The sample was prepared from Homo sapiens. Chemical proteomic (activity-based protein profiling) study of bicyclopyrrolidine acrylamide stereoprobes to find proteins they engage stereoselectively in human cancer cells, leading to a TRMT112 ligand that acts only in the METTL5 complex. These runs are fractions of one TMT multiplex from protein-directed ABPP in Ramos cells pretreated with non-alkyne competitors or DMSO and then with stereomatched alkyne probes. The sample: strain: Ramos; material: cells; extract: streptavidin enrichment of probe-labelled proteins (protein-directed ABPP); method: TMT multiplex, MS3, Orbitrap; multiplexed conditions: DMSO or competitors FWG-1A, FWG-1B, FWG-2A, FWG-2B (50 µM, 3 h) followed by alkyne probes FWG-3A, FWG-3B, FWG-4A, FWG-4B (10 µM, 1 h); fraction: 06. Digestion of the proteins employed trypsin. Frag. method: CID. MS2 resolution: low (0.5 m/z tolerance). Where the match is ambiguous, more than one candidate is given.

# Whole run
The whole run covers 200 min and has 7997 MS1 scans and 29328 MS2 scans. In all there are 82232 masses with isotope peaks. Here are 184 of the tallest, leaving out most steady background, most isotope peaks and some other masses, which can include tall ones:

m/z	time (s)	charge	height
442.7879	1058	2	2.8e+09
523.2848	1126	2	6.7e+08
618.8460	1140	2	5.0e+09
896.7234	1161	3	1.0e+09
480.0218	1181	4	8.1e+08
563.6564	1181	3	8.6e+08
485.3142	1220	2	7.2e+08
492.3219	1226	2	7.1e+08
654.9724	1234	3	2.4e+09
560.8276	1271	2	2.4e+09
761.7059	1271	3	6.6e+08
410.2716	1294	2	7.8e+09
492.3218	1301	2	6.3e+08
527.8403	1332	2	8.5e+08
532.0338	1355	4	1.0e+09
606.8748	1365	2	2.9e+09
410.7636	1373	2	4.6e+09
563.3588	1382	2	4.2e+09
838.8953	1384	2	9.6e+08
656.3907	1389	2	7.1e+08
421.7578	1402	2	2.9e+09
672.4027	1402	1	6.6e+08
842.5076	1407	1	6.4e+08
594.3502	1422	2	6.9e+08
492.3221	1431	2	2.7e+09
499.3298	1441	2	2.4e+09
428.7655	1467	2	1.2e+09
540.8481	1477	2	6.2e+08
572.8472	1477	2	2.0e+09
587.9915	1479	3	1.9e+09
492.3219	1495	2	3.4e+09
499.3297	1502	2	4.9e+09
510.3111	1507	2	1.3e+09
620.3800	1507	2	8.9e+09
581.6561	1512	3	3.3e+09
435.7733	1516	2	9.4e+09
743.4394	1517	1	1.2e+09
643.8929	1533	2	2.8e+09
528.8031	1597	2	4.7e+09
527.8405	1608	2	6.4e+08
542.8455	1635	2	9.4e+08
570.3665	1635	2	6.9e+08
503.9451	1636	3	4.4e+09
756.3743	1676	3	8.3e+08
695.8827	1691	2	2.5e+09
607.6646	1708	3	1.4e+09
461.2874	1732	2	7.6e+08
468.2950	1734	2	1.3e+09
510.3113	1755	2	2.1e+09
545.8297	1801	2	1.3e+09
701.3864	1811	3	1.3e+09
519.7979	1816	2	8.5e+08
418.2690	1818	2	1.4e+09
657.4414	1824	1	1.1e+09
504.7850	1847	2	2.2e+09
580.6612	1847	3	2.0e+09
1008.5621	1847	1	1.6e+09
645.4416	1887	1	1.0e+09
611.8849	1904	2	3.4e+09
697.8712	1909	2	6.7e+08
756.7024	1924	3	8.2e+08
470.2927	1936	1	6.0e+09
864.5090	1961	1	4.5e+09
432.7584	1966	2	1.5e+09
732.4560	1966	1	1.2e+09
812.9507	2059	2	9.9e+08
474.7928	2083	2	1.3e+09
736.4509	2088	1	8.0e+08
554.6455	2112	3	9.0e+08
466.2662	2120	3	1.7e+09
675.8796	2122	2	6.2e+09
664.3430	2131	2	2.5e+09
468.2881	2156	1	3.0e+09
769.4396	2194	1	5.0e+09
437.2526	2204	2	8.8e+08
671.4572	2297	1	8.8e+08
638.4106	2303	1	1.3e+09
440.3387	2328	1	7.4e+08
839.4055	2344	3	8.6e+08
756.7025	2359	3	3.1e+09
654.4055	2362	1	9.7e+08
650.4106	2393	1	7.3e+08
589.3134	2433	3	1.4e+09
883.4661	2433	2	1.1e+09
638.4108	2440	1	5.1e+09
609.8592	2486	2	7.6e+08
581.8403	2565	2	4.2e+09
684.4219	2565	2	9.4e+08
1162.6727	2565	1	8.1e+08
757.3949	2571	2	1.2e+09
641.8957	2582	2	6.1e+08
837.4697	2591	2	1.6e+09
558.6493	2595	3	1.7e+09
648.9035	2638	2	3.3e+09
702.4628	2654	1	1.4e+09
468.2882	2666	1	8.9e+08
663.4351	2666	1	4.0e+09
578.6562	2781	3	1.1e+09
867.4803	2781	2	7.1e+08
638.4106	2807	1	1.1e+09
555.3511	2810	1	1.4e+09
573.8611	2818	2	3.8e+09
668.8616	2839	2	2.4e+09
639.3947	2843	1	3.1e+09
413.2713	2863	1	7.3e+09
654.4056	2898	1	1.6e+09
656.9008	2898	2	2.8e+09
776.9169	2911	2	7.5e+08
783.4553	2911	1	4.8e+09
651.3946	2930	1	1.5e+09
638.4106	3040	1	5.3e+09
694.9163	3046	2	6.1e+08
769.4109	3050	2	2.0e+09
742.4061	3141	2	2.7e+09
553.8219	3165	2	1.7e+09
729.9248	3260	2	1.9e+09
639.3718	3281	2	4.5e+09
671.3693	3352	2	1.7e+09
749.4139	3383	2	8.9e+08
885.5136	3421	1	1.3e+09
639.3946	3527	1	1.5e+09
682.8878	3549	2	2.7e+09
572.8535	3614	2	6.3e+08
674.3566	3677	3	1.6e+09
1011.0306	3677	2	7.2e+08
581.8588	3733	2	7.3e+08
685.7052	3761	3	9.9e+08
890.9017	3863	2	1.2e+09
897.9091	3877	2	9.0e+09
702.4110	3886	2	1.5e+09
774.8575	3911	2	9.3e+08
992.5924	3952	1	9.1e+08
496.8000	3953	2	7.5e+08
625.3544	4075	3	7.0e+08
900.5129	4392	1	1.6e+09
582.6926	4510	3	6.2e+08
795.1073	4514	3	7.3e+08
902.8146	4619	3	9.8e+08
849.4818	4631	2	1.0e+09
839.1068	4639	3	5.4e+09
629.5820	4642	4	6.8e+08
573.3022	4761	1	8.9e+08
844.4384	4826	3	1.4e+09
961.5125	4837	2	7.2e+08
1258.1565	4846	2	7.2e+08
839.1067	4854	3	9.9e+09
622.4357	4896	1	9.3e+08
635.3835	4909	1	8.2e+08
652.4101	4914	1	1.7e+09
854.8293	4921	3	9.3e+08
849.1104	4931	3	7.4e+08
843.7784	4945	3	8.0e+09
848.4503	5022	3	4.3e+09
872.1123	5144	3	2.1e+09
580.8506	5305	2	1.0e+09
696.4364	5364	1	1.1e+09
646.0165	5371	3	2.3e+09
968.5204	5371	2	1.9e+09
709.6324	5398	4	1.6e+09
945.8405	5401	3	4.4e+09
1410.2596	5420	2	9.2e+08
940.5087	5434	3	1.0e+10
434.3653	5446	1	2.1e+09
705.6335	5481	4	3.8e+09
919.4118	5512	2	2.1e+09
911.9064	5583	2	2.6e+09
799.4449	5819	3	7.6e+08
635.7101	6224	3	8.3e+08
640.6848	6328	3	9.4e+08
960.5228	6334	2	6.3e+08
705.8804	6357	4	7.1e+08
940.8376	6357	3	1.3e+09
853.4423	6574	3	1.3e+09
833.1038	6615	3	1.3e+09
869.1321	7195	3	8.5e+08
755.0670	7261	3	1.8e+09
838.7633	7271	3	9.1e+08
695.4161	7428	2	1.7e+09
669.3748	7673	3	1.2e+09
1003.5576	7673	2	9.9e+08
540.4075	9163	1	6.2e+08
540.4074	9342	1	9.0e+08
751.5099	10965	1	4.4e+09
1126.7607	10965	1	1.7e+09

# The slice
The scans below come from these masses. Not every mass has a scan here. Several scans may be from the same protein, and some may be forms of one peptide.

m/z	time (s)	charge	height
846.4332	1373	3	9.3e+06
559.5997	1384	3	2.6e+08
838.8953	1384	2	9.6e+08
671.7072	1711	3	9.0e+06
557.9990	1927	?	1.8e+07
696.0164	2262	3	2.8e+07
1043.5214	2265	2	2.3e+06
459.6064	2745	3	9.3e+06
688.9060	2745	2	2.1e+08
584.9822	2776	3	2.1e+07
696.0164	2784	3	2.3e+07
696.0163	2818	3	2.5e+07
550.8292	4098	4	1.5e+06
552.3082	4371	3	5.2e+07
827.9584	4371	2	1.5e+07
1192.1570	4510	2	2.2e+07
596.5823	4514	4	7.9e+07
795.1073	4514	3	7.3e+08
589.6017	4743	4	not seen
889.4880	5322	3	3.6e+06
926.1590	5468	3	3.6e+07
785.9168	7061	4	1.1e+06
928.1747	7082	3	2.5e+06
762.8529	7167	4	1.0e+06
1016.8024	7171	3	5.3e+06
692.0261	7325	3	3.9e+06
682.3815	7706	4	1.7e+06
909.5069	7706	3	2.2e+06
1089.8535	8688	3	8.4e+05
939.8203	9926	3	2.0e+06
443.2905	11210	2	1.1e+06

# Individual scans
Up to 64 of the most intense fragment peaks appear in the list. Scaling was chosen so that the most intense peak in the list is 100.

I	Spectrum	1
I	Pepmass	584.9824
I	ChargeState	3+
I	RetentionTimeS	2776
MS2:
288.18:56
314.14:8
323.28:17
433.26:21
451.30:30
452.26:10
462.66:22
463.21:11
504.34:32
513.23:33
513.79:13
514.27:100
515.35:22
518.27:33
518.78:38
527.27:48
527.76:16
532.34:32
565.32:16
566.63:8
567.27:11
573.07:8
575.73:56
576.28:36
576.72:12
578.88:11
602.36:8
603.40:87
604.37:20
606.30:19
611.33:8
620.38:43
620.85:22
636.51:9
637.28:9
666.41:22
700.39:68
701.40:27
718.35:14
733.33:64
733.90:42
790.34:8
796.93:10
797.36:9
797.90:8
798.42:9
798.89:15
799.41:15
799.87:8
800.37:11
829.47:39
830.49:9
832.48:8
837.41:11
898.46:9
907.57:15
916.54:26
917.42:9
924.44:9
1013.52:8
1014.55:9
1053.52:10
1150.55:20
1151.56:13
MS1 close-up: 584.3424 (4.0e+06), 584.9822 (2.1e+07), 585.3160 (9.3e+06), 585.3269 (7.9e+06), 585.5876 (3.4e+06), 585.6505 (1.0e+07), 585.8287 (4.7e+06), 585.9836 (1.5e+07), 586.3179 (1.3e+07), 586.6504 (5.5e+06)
Assigned peaks: 288.18 y(2) +LR | 514.27 y(4) +PE | 837.41 y(6) +HW | 924.44 y(7) +S | 462.66 y(7) 2+ | 1150.55 y(9) +PE | 575.73 y(9) 2+ | 433.26 b(1) +[TMTpro]-Q | 532.34 b(2) +V | 603.40 b(3) +A | 829.47 b(5) +PE | 916.54 b(6) +S | 620.38 b(8) 2+ +HW | 733.33 b(10) 2+ +PE | 790.34 b(11) 2+ +L | 602.36 y(10)-H2O 2+ | 898.46 b(6)-H2O | 504.34 a(2) | 518.27 b(7)-H2O 2+ or y(8)-H2O 2+ | 527.27 y(8) 2+ or b(7) 2+ | 700.39 y(5) or b(4) | 1053.52 y(8) or b(7) | 604.37 b(3) M+1 | 830.49 b(5) M+1 | 917.42 b(6) M+1 | 1151.56 y(9) M+1
Best match: [TMTpro]-QVAPESHWPELR
ID confidence: near certain
Source protein: Diphosphomevalonate decarboxylase (MVD, P53602)

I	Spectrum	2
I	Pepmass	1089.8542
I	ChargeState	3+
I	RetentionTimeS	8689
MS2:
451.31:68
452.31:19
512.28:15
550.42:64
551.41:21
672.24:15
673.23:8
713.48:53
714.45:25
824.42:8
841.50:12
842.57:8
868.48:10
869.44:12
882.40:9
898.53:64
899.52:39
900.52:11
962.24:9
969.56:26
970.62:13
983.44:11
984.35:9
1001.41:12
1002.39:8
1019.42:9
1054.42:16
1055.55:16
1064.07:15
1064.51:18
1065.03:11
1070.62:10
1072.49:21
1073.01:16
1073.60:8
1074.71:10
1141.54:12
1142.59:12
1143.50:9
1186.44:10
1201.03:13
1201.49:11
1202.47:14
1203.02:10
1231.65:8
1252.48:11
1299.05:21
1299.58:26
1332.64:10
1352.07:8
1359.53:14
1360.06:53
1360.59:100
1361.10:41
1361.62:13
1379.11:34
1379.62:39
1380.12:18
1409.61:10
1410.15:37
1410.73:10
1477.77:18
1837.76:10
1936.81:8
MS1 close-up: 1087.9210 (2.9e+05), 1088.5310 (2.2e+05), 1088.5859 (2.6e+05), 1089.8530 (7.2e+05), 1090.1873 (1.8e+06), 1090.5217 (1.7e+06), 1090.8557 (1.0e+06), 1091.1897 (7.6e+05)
Assigned peaks: 451.31 y(1) +K[TMTpro] | 550.42 y(2) +V | 713.48 y(3) +Y | 841.50 y(4) +Q | 898.53 y(5) +G | 969.56 y(6) +A | 1231.65 y(8) +DF | 1332.64 y(9) +T | 882.40 y(13) 2+ | 1064.51 y(16) 2+ +GC[Carbamidomethyl]F | 1201.03 y(19) 2+ +DAS | 1299.05 y(21) 2+ +PV | 1379.11 y(22) 2+ +C[Carbamidomethyl] | 512.28 b(5) | 672.24 b(6) +C[Carbamidomethyl] | 868.48 b(8) +PV | 983.44 b(9) +D | 1054.42 b(10) +A | 1141.54 b(11) +S | 1019.42 b(19) 2+ | 1360.06 b(25) 2+ | 1409.61 b(26) 2+ +V | 824.42 y(4)-NH3 | 452.31 y(1) M+1 | 551.41 y(2) M+1 | 673.23 b(6) M+1 | 714.45 y(3) M+1 | 842.57 y(4) M+1 | 899.52 y(5) M+1 | 970.62 y(6) M+1
Best match: DSLPVC[Carbamidomethyl]PVDASGC[Carbamidomethyl]FTTEVTDFAGQYVK[TMTpro]
ID confidence: near certain
Source protein: Isoleucine--tRNA ligase, cytoplasmic (IARS1, P41252)

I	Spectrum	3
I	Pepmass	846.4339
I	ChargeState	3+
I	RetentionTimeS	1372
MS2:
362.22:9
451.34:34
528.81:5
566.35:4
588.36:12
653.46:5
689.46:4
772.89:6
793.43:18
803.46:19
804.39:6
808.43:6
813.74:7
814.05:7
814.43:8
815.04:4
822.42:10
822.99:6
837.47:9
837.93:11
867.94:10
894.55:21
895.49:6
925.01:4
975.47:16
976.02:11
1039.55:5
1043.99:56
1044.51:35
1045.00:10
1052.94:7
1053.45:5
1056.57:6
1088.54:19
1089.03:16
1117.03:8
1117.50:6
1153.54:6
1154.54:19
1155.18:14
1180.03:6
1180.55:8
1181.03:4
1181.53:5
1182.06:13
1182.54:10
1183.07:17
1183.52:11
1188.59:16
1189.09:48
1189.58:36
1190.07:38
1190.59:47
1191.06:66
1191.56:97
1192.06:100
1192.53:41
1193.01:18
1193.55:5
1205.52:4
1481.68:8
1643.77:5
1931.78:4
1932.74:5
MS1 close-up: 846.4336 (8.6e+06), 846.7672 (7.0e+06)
Assigned peaks: 451.34 y(1) +K[TMTpro] | 566.35 y(2) +D | 653.46 y(3) +S | 837.47 y(5) +PS | 894.55 y(6) +G | 1481.68 y(12) | 867.94 y(14) 2+ +PR | 925.01 y(15) 2+ +N | 975.47 y(16) 2+ +T | 1088.54 y(18) 2+ +PE | 362.22 b(1) +[TMTpro]-G | 588.36 b(3) +PE | 689.46 b(4) +T | 803.46 b(5) +N | 1056.57 b(7) +PR | 528.81 b(7) 2+ | 1153.54 b(8) +P | 772.89 b(12) 2+ | 1643.77 b(13) +V | 822.42 b(13) 2+ | 1043.99 b(18) 2+ | 1039.55 b(7)-NH3 | 804.39 b(5) M+1 | 895.49 y(6) M+1
Best match: [TMTpro]-GPETNPRPGSC[Carbamidomethyl]SVGPSSDK[TMTpro]
ID confidence: near certain
Source protein: Semaphorin-4A (SEMA4A, Q9H3S1)

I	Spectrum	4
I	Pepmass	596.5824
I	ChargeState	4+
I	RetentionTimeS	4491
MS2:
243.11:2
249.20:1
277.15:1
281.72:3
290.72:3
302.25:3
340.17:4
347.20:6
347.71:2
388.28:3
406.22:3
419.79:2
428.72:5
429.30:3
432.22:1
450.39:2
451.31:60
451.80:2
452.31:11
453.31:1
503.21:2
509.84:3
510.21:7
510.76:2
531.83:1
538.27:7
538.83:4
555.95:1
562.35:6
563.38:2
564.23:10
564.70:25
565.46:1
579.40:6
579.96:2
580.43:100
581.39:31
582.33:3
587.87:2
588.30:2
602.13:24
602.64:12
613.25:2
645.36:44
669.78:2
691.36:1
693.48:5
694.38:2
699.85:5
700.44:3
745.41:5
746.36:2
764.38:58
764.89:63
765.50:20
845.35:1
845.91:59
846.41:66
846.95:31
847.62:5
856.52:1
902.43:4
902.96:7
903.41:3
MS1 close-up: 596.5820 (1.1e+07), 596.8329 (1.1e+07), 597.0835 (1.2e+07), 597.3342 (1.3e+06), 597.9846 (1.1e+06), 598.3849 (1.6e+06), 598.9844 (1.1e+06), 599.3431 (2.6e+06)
Assigned peaks: 451.31 y(1) +K[TMTpro] | 580.43 y(2) +E | 693.48 y(3) +L | 538.27 b(7) 2+ | 764.89 b(11) 2+ | 846.41 b(12) 2+ +Y | 562.35 y(2)-H2O | 581.39 y(2) M+1 | 694.38 y(3) M+1
Best match: [TMTpro]-GRNEEQGIPLEYLEK[TMTpro]
ID confidence: near certain
Source protein: Deoxycytidine kinase (DCK, P27707)

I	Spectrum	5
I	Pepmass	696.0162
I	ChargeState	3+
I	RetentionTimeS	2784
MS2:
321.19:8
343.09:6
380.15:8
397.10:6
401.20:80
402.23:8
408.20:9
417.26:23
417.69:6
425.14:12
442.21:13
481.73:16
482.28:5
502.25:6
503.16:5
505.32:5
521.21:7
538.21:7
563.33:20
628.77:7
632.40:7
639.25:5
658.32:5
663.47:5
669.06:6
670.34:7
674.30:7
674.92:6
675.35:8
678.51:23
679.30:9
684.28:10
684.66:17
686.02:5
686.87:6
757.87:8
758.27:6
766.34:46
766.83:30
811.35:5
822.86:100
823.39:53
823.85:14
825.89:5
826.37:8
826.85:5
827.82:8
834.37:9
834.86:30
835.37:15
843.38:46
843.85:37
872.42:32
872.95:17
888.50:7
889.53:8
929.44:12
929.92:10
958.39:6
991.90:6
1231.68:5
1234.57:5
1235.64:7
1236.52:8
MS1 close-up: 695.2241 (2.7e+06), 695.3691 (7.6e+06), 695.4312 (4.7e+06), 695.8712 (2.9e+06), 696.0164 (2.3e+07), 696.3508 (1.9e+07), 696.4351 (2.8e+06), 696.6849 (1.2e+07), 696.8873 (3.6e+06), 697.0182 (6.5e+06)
Assigned peaks: 401.20 y(3) +PER | 417.26 y(4) 2+ +K[TMTpro] | 628.77 y(7) 2+ +MYE | 766.34 y(9) 2+ +QM[Oxidation] | 822.86 y(10) 2+ +L | 872.42 y(11) 2+ +V | 929.44 y(12) 2+ +N | 343.09 b(4) | 442.21 b(5) +V | 843.38 b(12) 2+ | 425.14 b(5)-NH3 | 538.21 b(6)-NH3 | 1236.52 b(11)-NH3 | 834.37 b(12)-H2O 2+ | 757.87 y(9)-NH3 2+ or y(9)-H2O 2+ | 402.23 y(3) M+1
Best match: NGGNVLQM[Oxidation]MYEK[TMTpro]PER
ID confidence: very likely
Lower-ranked matches: NGGNVLQMM[Oxidation]YEK[TMTpro]PER (long shot)
Source protein: Deoxycytidine kinase (DCK, P27707)

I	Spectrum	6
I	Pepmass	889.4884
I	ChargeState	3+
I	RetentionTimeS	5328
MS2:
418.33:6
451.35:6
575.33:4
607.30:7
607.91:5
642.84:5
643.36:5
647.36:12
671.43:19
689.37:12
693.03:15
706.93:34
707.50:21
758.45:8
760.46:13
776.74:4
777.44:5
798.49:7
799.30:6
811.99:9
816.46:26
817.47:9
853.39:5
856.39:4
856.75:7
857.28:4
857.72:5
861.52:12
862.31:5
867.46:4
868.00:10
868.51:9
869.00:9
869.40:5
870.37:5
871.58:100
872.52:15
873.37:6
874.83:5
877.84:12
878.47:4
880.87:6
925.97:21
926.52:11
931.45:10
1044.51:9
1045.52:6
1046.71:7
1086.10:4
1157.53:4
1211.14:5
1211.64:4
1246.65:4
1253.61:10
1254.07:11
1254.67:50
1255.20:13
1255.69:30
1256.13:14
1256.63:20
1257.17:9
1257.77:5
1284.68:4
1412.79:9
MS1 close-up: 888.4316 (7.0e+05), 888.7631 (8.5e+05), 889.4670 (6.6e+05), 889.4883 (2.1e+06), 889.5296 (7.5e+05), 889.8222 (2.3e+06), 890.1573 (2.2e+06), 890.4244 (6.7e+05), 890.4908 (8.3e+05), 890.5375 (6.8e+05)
Assigned peaks: 575.33 y(5) | 816.46 y(7) +QL | 931.45 y(8) +D | 1044.51 y(9) +I | 1157.53 y(10) +I | 1254.67 y(11) +P | 607.30 b(9) 2+ | 1284.68 b(10) +A | 642.84 b(10) 2+ | 1412.79 b(11) +Q | 706.93 b(11) 2+ | 811.99 b(13) 2+ +PI | 868.51 b(14) 2+ +I | 925.97 b(15) 2+ +D | 1046.71 b(17) 2+ +QL | 1211.14 b(20) 2+ +AEE | 1246.65 b(21) 2+ +A | 671.43 y(6)-NH3 | 798.49 y(7)-H2O | 817.47 y(7) M+1 | 1045.52 y(9) M+1
Best match: [TMTpro]-VGRPSNIGQAQPIIDQLAEEAR
ID confidence: near certain
Source protein: Poly(U)-binding-splicing factor PUF60 (PUF60, Q9UHX1)

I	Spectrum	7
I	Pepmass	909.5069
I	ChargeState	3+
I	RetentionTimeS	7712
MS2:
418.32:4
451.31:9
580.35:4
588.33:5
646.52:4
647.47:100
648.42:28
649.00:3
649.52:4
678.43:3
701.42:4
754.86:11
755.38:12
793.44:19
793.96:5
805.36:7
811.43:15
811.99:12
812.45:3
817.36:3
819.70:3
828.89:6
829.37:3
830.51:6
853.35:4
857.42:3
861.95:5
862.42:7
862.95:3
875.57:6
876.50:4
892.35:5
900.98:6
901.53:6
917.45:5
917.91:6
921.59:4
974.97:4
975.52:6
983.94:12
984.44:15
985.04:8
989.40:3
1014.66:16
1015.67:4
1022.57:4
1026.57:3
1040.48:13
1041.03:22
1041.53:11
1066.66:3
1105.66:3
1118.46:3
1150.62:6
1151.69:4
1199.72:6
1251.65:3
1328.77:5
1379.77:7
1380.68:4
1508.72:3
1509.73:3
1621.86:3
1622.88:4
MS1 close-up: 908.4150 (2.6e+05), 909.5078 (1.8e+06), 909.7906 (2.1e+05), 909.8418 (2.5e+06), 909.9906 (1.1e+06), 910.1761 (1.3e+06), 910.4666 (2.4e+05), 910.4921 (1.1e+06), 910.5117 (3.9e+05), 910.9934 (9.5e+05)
Assigned peaks: 451.31 y(1) +K[TMTpro] | 647.47 y(3) +PV | 875.57 y(5) +DI | 1105.66 y(7) +TE | 418.32 b(1) +[TMTpro]-L | 678.43 b(3) +FL | 921.59 b(5) +NE | 1022.57 b(6) +T | 1150.62 b(7) +Q | 1251.65 b(8) +T | 1379.77 b(9) +Q | 1508.72 b(10) +E | 755.38 b(10) 2+ | 1621.86 b(11) +I | 811.43 b(11) 2+ | 861.95 b(12) 2+ +T | 984.44 b(14) 2+ +ED | 1041.03 b(15) 2+ +I | 917.45 b(13)-H2O 2+ | 974.97 b(14)-H2O 2+ | 648.42 y(3) M+1 | 1151.69 b(7) M+1 | 1380.68 b(9) M+1 | 1509.73 b(10) M+1 | 1622.88 b(11) M+1
Best match: [TMTpro]-LFLNETQTQEITEDIPVK[TMTpro]
ID confidence: near certain
Source protein: Isoleucine--tRNA ligase, cytoplasmic (IARS1, P41252)

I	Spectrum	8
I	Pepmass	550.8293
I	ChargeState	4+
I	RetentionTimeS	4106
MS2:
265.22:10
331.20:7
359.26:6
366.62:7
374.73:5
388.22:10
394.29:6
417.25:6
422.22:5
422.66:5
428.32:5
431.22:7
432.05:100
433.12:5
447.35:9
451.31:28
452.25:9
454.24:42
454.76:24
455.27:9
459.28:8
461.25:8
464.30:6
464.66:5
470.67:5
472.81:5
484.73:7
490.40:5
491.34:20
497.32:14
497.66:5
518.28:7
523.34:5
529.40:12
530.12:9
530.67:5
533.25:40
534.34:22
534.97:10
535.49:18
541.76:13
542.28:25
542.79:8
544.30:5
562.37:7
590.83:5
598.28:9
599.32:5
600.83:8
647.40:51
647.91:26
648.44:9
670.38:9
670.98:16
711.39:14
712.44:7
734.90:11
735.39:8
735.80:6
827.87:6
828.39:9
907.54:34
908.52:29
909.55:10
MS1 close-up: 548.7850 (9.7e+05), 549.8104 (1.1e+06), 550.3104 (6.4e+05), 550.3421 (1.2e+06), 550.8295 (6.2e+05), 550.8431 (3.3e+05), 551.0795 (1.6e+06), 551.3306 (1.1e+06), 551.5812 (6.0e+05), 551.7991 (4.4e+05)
Assigned peaks: 451.31 y(3) +FER | 598.28 y(4) +F | 711.39 y(5) +L | 907.54 y(7) +PV | 454.24 y(7) 2+ | 670.38 y(8) 2+ +K[TMTpro] | 734.90 y(9) 2+ +E | 828.39 y(11) 2+ +DA | 647.40 b(6) 2+ | 432.05 b(6) 3+ | 452.25 y(3) M+1 | 712.44 y(5) M+1
Best match: LK[TMTpro]DAEK[TMTpro]PVLFFER
ID confidence: near certain
Source protein: Deoxycytidine kinase (DCK, P27707)

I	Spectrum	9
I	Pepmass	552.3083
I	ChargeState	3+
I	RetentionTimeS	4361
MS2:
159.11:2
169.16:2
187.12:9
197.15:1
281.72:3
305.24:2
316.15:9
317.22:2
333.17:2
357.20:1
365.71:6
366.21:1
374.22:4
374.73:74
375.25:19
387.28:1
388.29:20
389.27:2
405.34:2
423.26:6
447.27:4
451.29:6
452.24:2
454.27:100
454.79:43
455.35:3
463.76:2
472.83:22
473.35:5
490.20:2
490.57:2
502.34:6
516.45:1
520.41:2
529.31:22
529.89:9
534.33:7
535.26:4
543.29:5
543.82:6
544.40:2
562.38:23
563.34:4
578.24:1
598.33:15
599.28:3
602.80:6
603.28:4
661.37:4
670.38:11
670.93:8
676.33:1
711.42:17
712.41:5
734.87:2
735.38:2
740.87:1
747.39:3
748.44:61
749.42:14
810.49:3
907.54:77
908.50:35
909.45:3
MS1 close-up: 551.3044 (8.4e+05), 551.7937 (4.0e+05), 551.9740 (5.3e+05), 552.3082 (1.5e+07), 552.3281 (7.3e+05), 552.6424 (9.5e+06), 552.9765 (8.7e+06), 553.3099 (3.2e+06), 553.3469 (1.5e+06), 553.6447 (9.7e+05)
Relative to scan 8, the neutral mass is about 545.39 Da lighter. Recurring here: that scan's y(3), y(4), y(5), y(7), y(7) 2+, y(8) 2+ and y(9) 2+. Moved by the same mass, divided by the ion's charge: scan 8's b(6) 2+ to 374.73 (b(4) 2+ here).
Assigned peaks: 451.29 y(3) +FER | 598.33 y(4) +F | 711.42 y(5) +L | 810.49 y(6) +V | 907.54 y(7) +P | 454.27 y(7) 2+ | 670.38 y(8) 2+ +K[TMTpro] | 734.87 y(9) 2+ +E | 187.12 b(2) +DA | 316.15 b(3) +E | 748.44 b(4) +K[TMTpro] | 374.73 b(4) 2+ | 423.26 b(5) 2+ +P | 472.83 b(6) 2+ +V | 529.31 b(7) 2+ +L | 602.80 b(8) 2+ +F | 159.11 a(2) | 452.24 y(3) M+1 | 599.28 y(4) M+1 | 712.41 y(5) M+1 | 749.42 b(4) M+1 | 908.50 y(7) M+1
Best match: DAEK[TMTpro]PVLFFER
ID confidence: near certain
Source protein: Deoxycytidine kinase (DCK, P27707)

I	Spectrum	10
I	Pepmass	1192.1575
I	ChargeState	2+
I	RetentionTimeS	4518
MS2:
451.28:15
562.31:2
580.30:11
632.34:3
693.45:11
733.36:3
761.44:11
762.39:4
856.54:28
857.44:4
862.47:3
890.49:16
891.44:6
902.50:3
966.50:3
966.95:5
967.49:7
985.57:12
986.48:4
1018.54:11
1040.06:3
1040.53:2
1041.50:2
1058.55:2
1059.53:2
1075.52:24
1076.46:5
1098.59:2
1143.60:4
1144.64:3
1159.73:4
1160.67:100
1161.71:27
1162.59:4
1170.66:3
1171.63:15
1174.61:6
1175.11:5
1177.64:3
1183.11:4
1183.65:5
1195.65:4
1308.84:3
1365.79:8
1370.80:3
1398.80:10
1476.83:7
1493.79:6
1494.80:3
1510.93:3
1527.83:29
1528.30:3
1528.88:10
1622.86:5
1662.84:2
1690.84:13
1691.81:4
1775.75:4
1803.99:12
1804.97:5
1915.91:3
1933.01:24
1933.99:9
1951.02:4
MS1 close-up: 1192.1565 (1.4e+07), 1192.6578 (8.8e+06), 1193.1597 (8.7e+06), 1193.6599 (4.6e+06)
The same neutral mass as scan 4, in a different charge state and at about the same time. Shared peaks include that scan's y(1), y(2) and y(3).
Assigned peaks: 451.28 y(1) +K[TMTpro] | 580.30 y(2) +E | 693.45 y(3) +L | 856.54 y(4) +Y | 985.57 y(5) +E | 1098.59 y(6) +L | 1195.65 y(7) +P | 1308.84 y(8) +I | 1365.79 y(9) +G | 1493.79 y(10) +Q | 1622.86 y(11) +E | 632.34 b(3) +[TMTpro]-GRN | 761.44 b(4) +E | 890.49 b(5) +E | 1018.54 b(6) +Q | 1075.52 b(7) +G | 1398.80 b(10) +IPL | 1527.83 b(11) +E | 1690.84 b(12) +Y | 1803.99 b(13) +L | 902.50 b(13) 2+ | 1933.01 b(14) +E | 562.31 y(2)-H2O | 1177.64 y(7)-H2O | 1476.83 y(10)-NH3 | 1058.55 b(7)-NH3 | 1170.66 b(8)-H2O | 1171.63 b(8)-NH3 | 1510.93 b(11)-NH3 | 1915.91 b(14)-NH3 | 733.36 a(4) | 862.47 a(5) | 1160.67 a(8) | 1370.80 a(10) | 1662.84 a(12) | 1183.11 parent-H2O 2+ | 762.39 b(4) M+1 | 857.44 y(4) M+1 | 891.44 b(5) M+1 | 986.48 y(5) M+1 | 1076.46 b(7) M+1 | 1494.80 y(10) M+1 | 1691.81 b(12) M+1 | 1804.97 b(13) M+1 | 1933.99 b(14) M+1
Best match: [TMTpro]-GRNEEQGIPLEYLEK[TMTpro]
ID confidence: near certain
Source protein: Deoxycytidine kinase (DCK, P27707)

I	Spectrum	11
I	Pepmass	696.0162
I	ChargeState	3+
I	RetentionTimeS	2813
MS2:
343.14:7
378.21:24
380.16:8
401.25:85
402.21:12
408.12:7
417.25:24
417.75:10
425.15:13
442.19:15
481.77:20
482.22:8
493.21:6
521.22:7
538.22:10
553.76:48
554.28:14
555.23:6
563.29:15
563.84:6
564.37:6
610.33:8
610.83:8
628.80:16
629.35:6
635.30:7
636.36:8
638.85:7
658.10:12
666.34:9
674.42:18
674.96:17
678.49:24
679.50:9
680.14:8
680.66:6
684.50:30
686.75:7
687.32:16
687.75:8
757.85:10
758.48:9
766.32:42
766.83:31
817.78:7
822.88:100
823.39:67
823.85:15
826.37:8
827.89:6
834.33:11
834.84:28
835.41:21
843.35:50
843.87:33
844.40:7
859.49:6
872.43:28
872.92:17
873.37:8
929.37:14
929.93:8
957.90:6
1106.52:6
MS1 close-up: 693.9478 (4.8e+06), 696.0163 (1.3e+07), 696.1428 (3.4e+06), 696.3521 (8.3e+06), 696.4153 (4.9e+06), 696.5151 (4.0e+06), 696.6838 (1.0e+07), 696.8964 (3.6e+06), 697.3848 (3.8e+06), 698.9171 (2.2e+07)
Same precursor as scan 5 and at about the same time. The peaks in common include that scan's b(12) 2+, y(3), y(4) 2+, y(7) 2+, y(9) 2+, y(10) 2+, y(11) 2+ and y(12) 2+.
Assigned peaks: 401.25 y(3) +PER | 417.25 y(4) 2+ +K[TMTpro] | 628.80 y(7) 2+ +MYE | 766.32 y(9) 2+ +QM[Oxidation] | 822.88 y(10) 2+ +L | 872.43 y(11) 2+ +V | 929.37 y(12) 2+ +N | 957.90 y(13) 2+ +G | 658.10 y(14) 3+ +G | 343.14 b(4) | 442.19 b(5) +V | 843.35 b(12) 2+ | 425.15 b(5)-NH3 | 538.22 b(6)-NH3 | 1106.52 b(10)-H2O | 553.76 b(10)-H2O 2+ | 402.21 y(3) M+1
Best match: NGGNVLQM[Oxidation]MYEK[TMTpro]PER
ID confidence: likely
Lower-ranked matches: NGGNVLQMM[Oxidation]YEK[TMTpro]PER (long shot)
Source protein: Deoxycytidine kinase (DCK, P27707)

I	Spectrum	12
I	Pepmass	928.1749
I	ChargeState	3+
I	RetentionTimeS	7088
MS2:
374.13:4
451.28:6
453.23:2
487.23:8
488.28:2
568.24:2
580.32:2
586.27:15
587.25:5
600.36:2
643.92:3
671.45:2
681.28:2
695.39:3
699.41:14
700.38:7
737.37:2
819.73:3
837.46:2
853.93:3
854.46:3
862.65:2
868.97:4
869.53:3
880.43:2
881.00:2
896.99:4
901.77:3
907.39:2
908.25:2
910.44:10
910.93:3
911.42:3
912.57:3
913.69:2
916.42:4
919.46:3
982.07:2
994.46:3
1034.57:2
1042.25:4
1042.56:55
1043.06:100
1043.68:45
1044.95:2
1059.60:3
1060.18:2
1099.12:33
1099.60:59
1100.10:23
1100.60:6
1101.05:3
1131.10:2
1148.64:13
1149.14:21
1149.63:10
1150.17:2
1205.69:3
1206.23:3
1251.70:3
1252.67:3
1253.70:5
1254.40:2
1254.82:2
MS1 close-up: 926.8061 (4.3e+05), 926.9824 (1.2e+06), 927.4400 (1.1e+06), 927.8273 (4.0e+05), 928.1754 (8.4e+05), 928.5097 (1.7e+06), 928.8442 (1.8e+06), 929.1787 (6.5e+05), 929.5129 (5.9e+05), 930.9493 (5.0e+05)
Assigned peaks: 451.28 y(1) +K[TMTpro] | 1043.06 y(16) 2+ | 1099.60 y(17) 2+ +L | 1149.14 y(18) 2+ +V | 374.13 b(3) +DEE | 487.23 b(4) +L | 586.27 b(5) +V | 699.41 b(6) +L | 568.24 b(5)-H2O | 488.28 b(4) M+1 | 587.25 b(5) M+1 | 700.38 b(6) M+1
Best match: DEELVLPINSSLSVTLHQDQLK[TMTpro]
ID confidence: very likely
Source protein: Diphosphomevalonate decarboxylase (MVD, P53602)

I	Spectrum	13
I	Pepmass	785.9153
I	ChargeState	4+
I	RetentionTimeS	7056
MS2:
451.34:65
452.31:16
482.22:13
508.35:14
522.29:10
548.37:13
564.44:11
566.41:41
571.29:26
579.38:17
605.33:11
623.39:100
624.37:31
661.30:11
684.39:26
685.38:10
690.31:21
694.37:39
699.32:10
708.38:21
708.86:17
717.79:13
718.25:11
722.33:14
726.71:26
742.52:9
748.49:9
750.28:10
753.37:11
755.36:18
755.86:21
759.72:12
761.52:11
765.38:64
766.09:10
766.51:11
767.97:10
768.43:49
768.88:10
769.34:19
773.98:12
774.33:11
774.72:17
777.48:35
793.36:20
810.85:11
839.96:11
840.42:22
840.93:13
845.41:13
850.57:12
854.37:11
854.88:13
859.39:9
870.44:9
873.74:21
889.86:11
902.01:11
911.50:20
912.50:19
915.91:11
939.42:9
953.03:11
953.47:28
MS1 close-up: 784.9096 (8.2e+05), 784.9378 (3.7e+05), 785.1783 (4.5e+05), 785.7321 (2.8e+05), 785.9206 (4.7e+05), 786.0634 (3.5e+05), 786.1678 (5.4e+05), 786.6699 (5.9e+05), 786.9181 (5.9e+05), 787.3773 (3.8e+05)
Assigned peaks: 451.34 y(1) +K[TMTpro] | 566.41 y(2) +D | 623.39 y(3) +G | 694.37 y(4) +A | 765.38 y(5) +A | 873.74 y(17) 2+ | 902.01 y(18) 2+ +G | 571.29 b(6) | 684.39 b(7) +L | 911.50 b(9) +QV | 755.36 b(16) 2+ | 548.37 y(2)-H2O | 605.33 y(3)-H2O | 482.22 b(5)-H2O or y(7) 2+ | 452.31 y(1) M+1 | 624.37 y(3) M+1 | 685.38 b(7) M+1
Best match: [Acetyl]-ATATIALQVNGQQGGGSEPAAAAAVVAAGDK[TMTpro]
ID confidence: very likely
Source protein: Poly(U)-binding-splicing factor PUF60 (PUF60, Q9UHX1)

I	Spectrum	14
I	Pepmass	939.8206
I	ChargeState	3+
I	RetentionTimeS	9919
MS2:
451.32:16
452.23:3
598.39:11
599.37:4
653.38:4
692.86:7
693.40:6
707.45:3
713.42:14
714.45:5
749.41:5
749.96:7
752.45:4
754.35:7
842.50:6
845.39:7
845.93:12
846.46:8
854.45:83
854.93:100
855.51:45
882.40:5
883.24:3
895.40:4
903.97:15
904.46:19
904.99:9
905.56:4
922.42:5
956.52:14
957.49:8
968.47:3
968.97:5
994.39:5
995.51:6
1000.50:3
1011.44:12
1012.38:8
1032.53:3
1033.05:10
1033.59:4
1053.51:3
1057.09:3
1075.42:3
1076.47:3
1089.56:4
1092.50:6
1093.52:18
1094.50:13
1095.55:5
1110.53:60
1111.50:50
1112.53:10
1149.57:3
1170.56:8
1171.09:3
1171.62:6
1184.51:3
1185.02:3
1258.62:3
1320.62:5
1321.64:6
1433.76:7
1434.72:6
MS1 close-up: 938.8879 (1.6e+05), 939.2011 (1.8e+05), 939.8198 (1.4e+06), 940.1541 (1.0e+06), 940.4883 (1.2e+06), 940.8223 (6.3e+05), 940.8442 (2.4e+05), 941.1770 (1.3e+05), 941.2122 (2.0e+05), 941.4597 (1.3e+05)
Assigned peaks: 451.32 y(1) +K[TMTpro] | 598.39 y(2) +F | 713.42 y(3) +D | 842.50 y(4) +E | 956.52 y(5) +N | 1170.56 y(7) +DV | 692.86 y(9) 2+ +TL | 749.41 y(10) 2+ +L | 854.93 y(12) 2+ +PI | 904.46 y(13) 2+ +V | 968.47 y(14) 2+ +E | 1033.05 y(15) 2+ +Q | 754.35 b(6) | 882.40 b(7) +Q | 1011.44 b(8) +E | 1320.62 b(11) +VPI | 1433.76 b(12) +L | 994.39 b(8)-NH3 | 1092.50 b(9)-H2O | 1093.52 b(9)-NH3 | 845.93 y(12)-NH3 2+ or y(12)-H2O 2+ | 1110.53 b(9) or b(19) 2+ | 452.23 y(1) M+1 | 599.37 y(2) M+1 | 714.45 y(3) M+1 | 883.24 b(7) M+1 | 957.49 y(5) M+1 | 1012.38 b(8) M+1 | 1094.50 b(9)-NH3 M+1 | 1434.72 b(12) M+1
Best match: TNFDYLQEVPILTLDVNEDFK[TMTpro]
ID confidence: near certain
Source protein: Deoxycytidine kinase (DCK, P27707)

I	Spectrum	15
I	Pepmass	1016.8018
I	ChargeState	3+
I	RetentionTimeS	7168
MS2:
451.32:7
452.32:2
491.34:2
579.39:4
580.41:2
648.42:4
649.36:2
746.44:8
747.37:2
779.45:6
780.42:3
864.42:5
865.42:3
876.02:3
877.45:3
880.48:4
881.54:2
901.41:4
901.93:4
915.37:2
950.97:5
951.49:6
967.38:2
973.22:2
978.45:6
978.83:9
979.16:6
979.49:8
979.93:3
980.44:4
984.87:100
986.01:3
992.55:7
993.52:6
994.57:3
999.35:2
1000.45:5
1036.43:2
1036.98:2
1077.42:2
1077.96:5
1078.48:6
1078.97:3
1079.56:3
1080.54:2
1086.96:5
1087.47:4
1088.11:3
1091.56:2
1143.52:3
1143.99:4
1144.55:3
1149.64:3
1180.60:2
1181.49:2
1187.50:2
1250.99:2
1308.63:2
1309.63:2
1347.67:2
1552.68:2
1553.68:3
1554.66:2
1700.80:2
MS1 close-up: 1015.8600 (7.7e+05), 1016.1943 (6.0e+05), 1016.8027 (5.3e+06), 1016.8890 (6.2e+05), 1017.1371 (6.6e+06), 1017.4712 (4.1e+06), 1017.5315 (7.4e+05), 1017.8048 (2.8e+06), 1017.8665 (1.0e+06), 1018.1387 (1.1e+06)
Assigned peaks: 451.32 y(1) +K[TMTpro] | 579.39 y(2) +Q | 746.44 y(3) +S[Phospho] | 877.45 y(4) +M | 978.45 y(5) +T | 1091.56 y(6) +L | 491.34 b(1) +[TMTpro]-W | 864.42 b(4) +C[Carbamidomethyl]NV | 992.55 b(5) +Q | 1079.56 b(6) +S | 1180.60 b(7) +T | 1308.63 b(8) +Q | 1552.68 b(10) +DE | 979.49 b(13) 2+ +FEE | 648.42 y(3)-H3PO4 | 779.45 y(4)-H3PO4 | 880.48 y(5)-H3PO4 | 452.32 y(1) M+1 | 580.41 y(2) M+1 | 649.36 y(3)-H3PO4 M+1 | 780.42 y(4)-H3PO4 M+1 | 865.42 b(4) M+1 | 881.54 y(5)-H3PO4 M+1 | 1080.54 b(6) M+1
Best match: [TMTpro]-WC[Carbamidomethyl]NVQSTQDEFEELTMS[Phospho]QK[TMTpro]
ID confidence: near certain
Source protein: Deoxycytidine kinase (DCK, P27707)

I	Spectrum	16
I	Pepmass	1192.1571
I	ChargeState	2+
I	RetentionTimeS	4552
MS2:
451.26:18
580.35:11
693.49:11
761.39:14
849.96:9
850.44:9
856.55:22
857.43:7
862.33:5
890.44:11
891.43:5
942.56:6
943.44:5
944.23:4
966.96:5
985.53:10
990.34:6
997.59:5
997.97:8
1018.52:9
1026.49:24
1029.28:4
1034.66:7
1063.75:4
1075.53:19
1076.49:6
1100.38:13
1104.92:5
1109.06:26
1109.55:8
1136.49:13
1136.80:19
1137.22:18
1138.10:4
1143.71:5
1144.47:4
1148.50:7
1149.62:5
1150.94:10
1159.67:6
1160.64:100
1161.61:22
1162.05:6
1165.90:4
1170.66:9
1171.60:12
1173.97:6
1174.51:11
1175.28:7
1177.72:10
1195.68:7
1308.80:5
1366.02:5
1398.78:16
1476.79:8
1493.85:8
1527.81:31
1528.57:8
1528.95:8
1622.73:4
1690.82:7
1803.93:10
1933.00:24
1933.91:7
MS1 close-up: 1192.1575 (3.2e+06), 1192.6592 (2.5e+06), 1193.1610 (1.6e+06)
Same precursor as scan 10. Shared peaks include scan 10's y(1), y(2), y(3), y(4), y(5), y(7), y(8) and y(10).
Assigned peaks: 451.26 y(1) +K[TMTpro] | 580.35 y(2) +E | 693.49 y(3) +L | 856.55 y(4) +Y | 985.53 y(5) +E | 1195.68 y(7) +PL | 1308.80 y(8) +I | 1493.85 y(10) +QG | 761.39 b(4) | 890.44 b(5) +E | 1018.52 b(6) +Q | 1075.53 b(7) +G | 1398.78 b(10) +IPL | 1527.81 b(11) +E | 1690.82 b(12) +Y | 1803.93 b(13) +L | 1933.00 b(14) +E | 966.96 b(14) 2+ | 1177.72 y(7)-H2O | 1476.79 y(10)-NH3 | 1170.66 b(8)-H2O | 1171.60 b(8)-NH3 | 862.33 a(5) | 1160.64 a(8) | 857.43 y(4) M+1 | 891.43 b(5) M+1 | 1076.49 b(7) M+1 | 1933.91 b(14) M+1
Best match: [TMTpro]-GRNEEQGIPLEYLEK[TMTpro]
ID confidence: near certain
Source protein: Deoxycytidine kinase (DCK, P27707)

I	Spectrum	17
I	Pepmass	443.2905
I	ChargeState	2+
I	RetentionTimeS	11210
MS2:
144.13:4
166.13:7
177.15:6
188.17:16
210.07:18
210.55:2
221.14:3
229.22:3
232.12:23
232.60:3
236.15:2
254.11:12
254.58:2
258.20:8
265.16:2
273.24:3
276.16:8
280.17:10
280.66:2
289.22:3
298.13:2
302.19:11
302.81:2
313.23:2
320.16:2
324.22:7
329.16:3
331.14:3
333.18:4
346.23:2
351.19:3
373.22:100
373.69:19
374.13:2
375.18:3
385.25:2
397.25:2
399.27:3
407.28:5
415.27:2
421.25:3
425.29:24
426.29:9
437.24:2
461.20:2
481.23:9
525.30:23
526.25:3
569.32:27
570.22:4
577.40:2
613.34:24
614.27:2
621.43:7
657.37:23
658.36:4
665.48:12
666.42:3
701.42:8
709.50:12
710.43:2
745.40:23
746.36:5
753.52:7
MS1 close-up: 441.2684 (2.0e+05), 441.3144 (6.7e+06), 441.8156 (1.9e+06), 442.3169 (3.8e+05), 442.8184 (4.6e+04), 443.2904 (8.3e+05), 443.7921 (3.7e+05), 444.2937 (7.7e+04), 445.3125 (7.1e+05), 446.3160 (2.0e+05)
Assigned peaks: nothing assigned
Best match: unknown

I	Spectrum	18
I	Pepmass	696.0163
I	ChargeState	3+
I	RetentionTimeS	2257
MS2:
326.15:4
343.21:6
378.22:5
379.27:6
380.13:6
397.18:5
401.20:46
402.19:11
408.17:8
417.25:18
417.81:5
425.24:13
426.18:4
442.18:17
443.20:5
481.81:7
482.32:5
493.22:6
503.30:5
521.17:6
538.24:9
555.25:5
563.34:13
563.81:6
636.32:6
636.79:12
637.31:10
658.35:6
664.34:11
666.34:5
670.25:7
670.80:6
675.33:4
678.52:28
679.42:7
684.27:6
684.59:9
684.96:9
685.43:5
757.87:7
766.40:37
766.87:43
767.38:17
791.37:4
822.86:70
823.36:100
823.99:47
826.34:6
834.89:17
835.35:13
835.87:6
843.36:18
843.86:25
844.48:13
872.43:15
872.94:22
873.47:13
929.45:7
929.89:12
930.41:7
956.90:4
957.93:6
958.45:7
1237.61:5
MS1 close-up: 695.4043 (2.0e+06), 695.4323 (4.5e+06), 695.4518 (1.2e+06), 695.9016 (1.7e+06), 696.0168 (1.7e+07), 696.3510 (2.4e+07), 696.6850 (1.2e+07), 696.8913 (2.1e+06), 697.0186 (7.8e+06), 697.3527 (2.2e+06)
Same precursor as scan 5, but 9 min earlier. A modification may sit on another residue here, which would move the fragments between the two sites. Recurring here: scan 5's b(4), b(5), b(12) 2+, y(3), y(4) 2+, y(10) 2+ and y(12) 2+.
Assigned peaks: 401.20 y(3) +PER | 417.25 y(4) 2+ +K[TMTpro] | 636.79 y(7) 2+ +M[Oxidation]YE | 766.87 y(9) 2+ +QM | 823.36 y(10) 2+ +L | 872.94 y(11) 2+ +V | 929.89 y(12) 2+ +N | 957.93 y(13) 2+ +G | 343.21 b(4) | 442.18 b(5) +V | 555.25 b(6) +L | 843.86 b(12) 2+ | 326.15 b(4)-NH3 | 538.24 b(6)-NH3 | 666.34 b(7)-NH3 | 425.24 b(5)-NH3 or y(7) 3+ | 834.89 b(12)-NH3 2+ or b(12)-H2O 2+ | 402.19 y(3) M+1 | 443.20 b(5) M+1
Best match: NGGNVLQMM[Oxidation]YEK[TMTpro]PER
ID confidence: very likely
Lower-ranked matches: NGGNVLQM[Oxidation]MYEK[TMTpro]PER (long shot)
Source protein: Deoxycytidine kinase (DCK, P27707)

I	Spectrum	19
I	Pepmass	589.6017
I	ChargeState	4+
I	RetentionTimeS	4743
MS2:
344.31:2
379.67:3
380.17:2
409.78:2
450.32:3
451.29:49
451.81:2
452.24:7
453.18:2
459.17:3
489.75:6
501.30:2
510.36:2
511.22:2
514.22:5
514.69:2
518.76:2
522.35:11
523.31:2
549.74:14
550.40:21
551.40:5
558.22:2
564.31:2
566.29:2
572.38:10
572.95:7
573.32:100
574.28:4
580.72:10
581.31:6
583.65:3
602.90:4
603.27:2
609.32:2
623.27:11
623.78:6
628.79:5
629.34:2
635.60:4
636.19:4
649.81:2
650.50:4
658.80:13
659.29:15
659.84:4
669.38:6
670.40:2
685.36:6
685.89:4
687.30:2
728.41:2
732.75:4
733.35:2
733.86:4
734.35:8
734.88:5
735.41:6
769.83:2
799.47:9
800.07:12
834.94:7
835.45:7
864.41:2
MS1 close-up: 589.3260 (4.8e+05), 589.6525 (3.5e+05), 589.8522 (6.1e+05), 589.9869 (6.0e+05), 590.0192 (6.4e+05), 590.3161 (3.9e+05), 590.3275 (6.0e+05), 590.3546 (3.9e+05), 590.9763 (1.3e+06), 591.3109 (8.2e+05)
Assigned peaks: 451.29 y(1) +K[TMTpro] | 799.47 b(11) 2+ | 550.40 y(2) or y(7) 2+
Best match: [TMTpro]-VREEVPLELVEAHVK[TMTpro]
ID confidence: near certain
Source protein: SWI/SNF complex subunit SMARCC1 (SMARCC1, Q92922)

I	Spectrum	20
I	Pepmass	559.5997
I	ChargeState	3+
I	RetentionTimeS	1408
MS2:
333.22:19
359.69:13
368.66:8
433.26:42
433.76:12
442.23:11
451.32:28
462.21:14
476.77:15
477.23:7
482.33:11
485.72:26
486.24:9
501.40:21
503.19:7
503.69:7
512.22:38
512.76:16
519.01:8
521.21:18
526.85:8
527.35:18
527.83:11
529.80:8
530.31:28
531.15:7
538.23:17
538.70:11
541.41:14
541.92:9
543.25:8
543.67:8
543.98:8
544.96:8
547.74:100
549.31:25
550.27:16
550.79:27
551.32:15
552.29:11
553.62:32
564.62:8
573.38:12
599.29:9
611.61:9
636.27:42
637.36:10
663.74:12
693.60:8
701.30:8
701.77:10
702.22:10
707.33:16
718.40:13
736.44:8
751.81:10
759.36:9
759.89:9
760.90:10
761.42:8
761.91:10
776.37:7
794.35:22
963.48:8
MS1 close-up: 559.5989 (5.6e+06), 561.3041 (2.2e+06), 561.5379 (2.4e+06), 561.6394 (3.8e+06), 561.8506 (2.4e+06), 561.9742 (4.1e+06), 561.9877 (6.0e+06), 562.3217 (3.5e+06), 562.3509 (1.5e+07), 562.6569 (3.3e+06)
Assigned peaks: 333.22 y(3) +GTR | 462.21 y(4) +E | 549.31 y(5) +S | 636.27 y(6) +S | 707.33 y(7) +A | 794.35 y(8) +S | 736.44 b(4) | 368.66 b(4) 2+ | 485.72 b(6) 2+ +FS | 521.21 b(7) 2+ +A | 564.62 b(8) 2+ +S | 701.30 b(11) 2+ +SEG | 751.81 b(12) 2+ +T | 776.37 y(8)-H2O | 512.22 b(7)-H2O 2+ | 553.62 parent-H2O 3+ | 637.36 y(6) M+1
Best match: [TMTpro]-SC[Carbamidomethyl]PSFSASSEGTR
ID confidence: near certain
Source protein: Deoxycytidine kinase (DCK, P27707)

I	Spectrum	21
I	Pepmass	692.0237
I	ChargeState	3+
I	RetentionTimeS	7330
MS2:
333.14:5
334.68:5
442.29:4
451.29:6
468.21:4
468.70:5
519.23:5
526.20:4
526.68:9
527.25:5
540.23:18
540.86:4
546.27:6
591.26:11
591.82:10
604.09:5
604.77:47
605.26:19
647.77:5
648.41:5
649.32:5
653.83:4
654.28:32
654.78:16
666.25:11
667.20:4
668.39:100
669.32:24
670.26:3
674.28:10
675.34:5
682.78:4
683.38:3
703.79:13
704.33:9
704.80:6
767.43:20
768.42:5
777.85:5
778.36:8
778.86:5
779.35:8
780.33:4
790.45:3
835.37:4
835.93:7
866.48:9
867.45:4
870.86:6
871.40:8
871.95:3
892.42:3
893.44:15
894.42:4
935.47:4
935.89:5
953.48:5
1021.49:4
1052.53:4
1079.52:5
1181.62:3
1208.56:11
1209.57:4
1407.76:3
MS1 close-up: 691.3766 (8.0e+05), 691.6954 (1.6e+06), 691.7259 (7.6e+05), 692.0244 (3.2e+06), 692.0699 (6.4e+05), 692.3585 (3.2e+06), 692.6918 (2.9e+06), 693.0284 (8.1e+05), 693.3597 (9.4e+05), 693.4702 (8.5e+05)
Assigned peaks: 442.29 y(4) | 668.39 y(6) +PE | 334.68 y(6) 2+ | 767.43 y(7) +V | 866.48 y(8) +V | 1181.62 y(10) +WE | 591.26 y(10) 2+ | 546.27 b(2) +[TMTpro]-QL | 778.36 b(4) +CE | 893.44 b(5) +D | 1079.52 b(6) +W | 540.23 b(6) 2+ | 1208.56 b(7) +E | 604.77 b(7) 2+ | 654.28 b(8) 2+ +V | 703.79 b(9) 2+ +V | 669.32 y(6) M+1 | 768.42 y(7) M+1 | 867.45 y(8) M+1 | 894.42 b(5) M+1 | 1209.57 b(7) M+1
Best match: [TMTpro]-QLCEDWEVVPEPVAR
ID confidence: near certain
Source protein: Deoxycytidine kinase (DCK, P27707)

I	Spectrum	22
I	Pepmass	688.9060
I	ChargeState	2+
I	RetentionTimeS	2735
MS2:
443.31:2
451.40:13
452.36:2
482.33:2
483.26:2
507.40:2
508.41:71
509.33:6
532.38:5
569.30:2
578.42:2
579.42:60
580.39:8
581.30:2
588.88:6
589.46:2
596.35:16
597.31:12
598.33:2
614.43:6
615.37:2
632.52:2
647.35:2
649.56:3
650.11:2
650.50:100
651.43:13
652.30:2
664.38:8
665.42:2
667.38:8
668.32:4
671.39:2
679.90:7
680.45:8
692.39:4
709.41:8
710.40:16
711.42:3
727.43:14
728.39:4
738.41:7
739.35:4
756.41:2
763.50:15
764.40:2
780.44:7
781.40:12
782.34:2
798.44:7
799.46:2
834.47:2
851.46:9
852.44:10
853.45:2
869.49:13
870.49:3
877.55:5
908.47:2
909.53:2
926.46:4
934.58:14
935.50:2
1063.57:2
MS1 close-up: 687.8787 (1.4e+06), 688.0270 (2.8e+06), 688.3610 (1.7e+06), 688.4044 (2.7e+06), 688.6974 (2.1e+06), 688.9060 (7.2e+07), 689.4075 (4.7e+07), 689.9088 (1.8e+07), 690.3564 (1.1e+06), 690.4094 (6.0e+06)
Assigned peaks: 451.40 y(1) +K[TMTpro] | 508.41 y(2) +G | 579.42 y(3) +A | 650.50 y(4) +A | 763.50 y(5) +I | 877.55 y(6) +N | 934.58 y(7) +G | 532.38 y(8) 2+ +E | 588.88 y(9) 2+ +I | 443.31 b(4) | 614.43 b(6) +GN | 727.43 b(7) +I | 798.44 b(8) +A | 869.49 b(9) +A | 926.46 b(10) +G | 482.33 b(5)-H2O | 596.35 b(6)-H2O | 709.41 b(7)-H2O | 710.40 b(7)-NH3 | 780.44 b(8)-H2O | 781.40 b(8)-NH3 | 851.46 b(9)-H2O | 852.44 b(9)-NH3 | 908.47 b(10)-H2O | 452.36 y(1) M+1 | 509.33 y(2) M+1 | 580.39 y(3) M+1 | 615.37 b(6) M+1 | 651.43 y(4) M+1 | 711.42 b(7)-NH3 M+1 | 728.39 b(7) M+1 | 764.40 y(5) M+1 | 782.34 b(8)-NH3 M+1 | 799.46 b(8) M+1 | 853.45 b(9)-NH3 M+1 | 870.49 b(9) M+1 | 935.50 y(7) M+1
Best match: ISIEGNIAAGK[TMTpro]
ID confidence: near certain
Source protein: Deoxycytidine kinase (DCK, P27707)

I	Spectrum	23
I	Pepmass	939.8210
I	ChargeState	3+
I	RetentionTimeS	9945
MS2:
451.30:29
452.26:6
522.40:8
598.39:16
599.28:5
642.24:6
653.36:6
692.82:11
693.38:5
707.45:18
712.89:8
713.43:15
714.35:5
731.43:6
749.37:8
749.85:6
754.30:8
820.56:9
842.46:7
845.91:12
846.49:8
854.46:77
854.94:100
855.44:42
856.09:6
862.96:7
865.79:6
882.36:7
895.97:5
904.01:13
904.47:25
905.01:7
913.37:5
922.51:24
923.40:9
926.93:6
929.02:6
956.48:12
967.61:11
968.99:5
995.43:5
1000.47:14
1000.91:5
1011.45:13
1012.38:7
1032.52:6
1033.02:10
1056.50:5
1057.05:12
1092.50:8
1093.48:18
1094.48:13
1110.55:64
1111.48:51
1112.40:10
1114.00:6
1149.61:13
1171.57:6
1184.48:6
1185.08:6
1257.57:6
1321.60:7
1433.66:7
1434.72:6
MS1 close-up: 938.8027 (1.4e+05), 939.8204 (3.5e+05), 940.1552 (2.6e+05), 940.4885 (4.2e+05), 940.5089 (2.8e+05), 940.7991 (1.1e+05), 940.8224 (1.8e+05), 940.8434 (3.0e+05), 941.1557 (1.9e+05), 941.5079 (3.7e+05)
Same precursor as scan 14 and at about the same time. Shared peaks include that scan's y(3), y(4), y(5), y(9) 2+, y(10) 2+, y(12) 2+, y(13) 2+ and y(15) 2+.
Assigned peaks: 451.30 y(1) +K[TMTpro] | 598.39 y(2) +F | 713.43 y(3) +D | 842.46 y(4) +E | 956.48 y(5) +N | 692.82 y(9) 2+ | 749.37 y(10) 2+ +L | 854.94 y(12) 2+ +PI | 904.47 y(13) 2+ +V | 1033.02 y(15) 2+ +QE | 754.30 b(6) | 882.36 b(7) +Q | 1011.45 b(8) +E | 1433.66 b(12) | 1092.50 b(9)-H2O | 1093.48 b(9)-NH3 | 922.51 b(16)-H2O 2+ | 1110.55 b(9) or b(19) 2+ | 452.26 y(1) M+1 | 599.28 y(2) M+1 | 714.35 y(3) M+1 | 1012.38 b(8) M+1 | 1094.48 b(9)-NH3 M+1 | 1434.72 b(12) M+1
Best match: TNFDYLQEVPILTLDVNEDFK[TMTpro]
ID confidence: near certain
Source protein: Deoxycytidine kinase (DCK, P27707)

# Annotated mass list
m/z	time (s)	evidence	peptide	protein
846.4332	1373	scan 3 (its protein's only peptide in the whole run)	[TMTpro]-GPETNPRPGSC[Carbamidomethyl]SVGPSSDK[TMTpro]	SEMA4A (rests on one peptide)
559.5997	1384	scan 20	[TMTpro]-SC[Carbamidomethyl]PSFSASSEGTR	DCK
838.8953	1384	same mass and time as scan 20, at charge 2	[TMTpro]-SC[Carbamidomethyl]PSFSASSEGTR	DCK
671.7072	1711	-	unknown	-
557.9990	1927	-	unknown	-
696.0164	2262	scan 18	NGGNVLQMM[Oxidation]YEK[TMTpro]PER (site uncertain)	DCK
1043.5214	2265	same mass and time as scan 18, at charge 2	NGGNVLQMM[Oxidation]YEK[TMTpro]PER (site uncertain)	DCK
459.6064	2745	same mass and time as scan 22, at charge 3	ISIEGNIAAGK[TMTpro]	DCK
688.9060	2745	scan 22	ISIEGNIAAGK[TMTpro]	DCK
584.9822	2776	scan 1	[TMTpro]-QVAPESHWPELR	MVD
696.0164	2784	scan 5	NGGNVLQM[Oxidation]MYEK[TMTpro]PER (site uncertain)	DCK
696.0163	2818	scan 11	NGGNVLQM[Oxidation]MYEK[TMTpro]PER (site uncertain)	DCK
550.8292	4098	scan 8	LK[TMTpro]DAEK[TMTpro]PVLFFER	DCK
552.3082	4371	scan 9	DAEK[TMTpro]PVLFFER	DCK
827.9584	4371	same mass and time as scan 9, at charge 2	DAEK[TMTpro]PVLFFER	DCK
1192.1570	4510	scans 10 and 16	[TMTpro]-GRNEEQGIPLEYLEK[TMTpro]	DCK
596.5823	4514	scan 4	[TMTpro]-GRNEEQGIPLEYLEK[TMTpro]	DCK
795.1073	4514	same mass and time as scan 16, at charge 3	[TMTpro]-GRNEEQGIPLEYLEK[TMTpro]	DCK
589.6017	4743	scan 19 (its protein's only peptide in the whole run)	[TMTpro]-VREEVPLELVEAHVK[TMTpro]	SMARCC1 (rests on one peptide)
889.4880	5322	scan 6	[TMTpro]-VGRPSNIGQAQPIIDQLAEEAR	PUF60
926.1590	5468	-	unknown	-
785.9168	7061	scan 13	[Acetyl]-ATATIALQVNGQQGGGSEPAAAAAVVAAGDK[TMTpro]	PUF60
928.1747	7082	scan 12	DEELVLPINSSLSVTLHQDQLK[TMTpro]	MVD
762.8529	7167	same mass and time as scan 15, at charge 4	[TMTpro]-WC[Carbamidomethyl]NVQSTQDEFEELTMS[Phospho]QK[TMTpro]	DCK
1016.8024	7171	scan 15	[TMTpro]-WC[Carbamidomethyl]NVQSTQDEFEELTMS[Phospho]QK[TMTpro]	DCK
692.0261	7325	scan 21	[TMTpro]-QLCEDWEVVPEPVAR	DCK
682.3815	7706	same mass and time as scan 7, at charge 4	[TMTpro]-LFLNETQTQEITEDIPVK[TMTpro]	IARS1
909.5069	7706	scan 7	[TMTpro]-LFLNETQTQEITEDIPVK[TMTpro]	IARS1
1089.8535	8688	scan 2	DSLPVC[Carbamidomethyl]PVDASGC[Carbamidomethyl]FTTEVTDFAGQYVK[TMTpro]	IARS1
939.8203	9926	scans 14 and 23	TNFDYLQEVPILTLDVNEDFK[TMTpro]	DCK
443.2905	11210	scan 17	unknown	-

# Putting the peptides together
- Scans 1 and 12: 2 peptides of Diphosphomevalonate decarboxylase (MVD, P53602). These scans cover residues 28-49 and 185-196 of its 400 residues.
- Scans 2 and 7: 2 peptides of Isoleucine--tRNA ligase, cytoplasmic (IARS1, P41252). These scans cover residues 345-371 and 1227-1244 of its 1262 residues.
- Scans 4, 5, 8, 9, 10, 11, 14, 15, 16, 18, 20, 21, 22 and 23: 9 peptides of Deoxycytidine kinase (DCK, P27707). These scans cover residues 8-20, 24-34, 43-91, 116-128, 193-207 and 223-243 of its 260 residues.
- Scans 6 and 13: 2 peptides of Poly(U)-binding-splicing factor PUF60 (PUF60, Q9UHX1). These scans cover residues 2-32 and 202-223 of its 559 residues.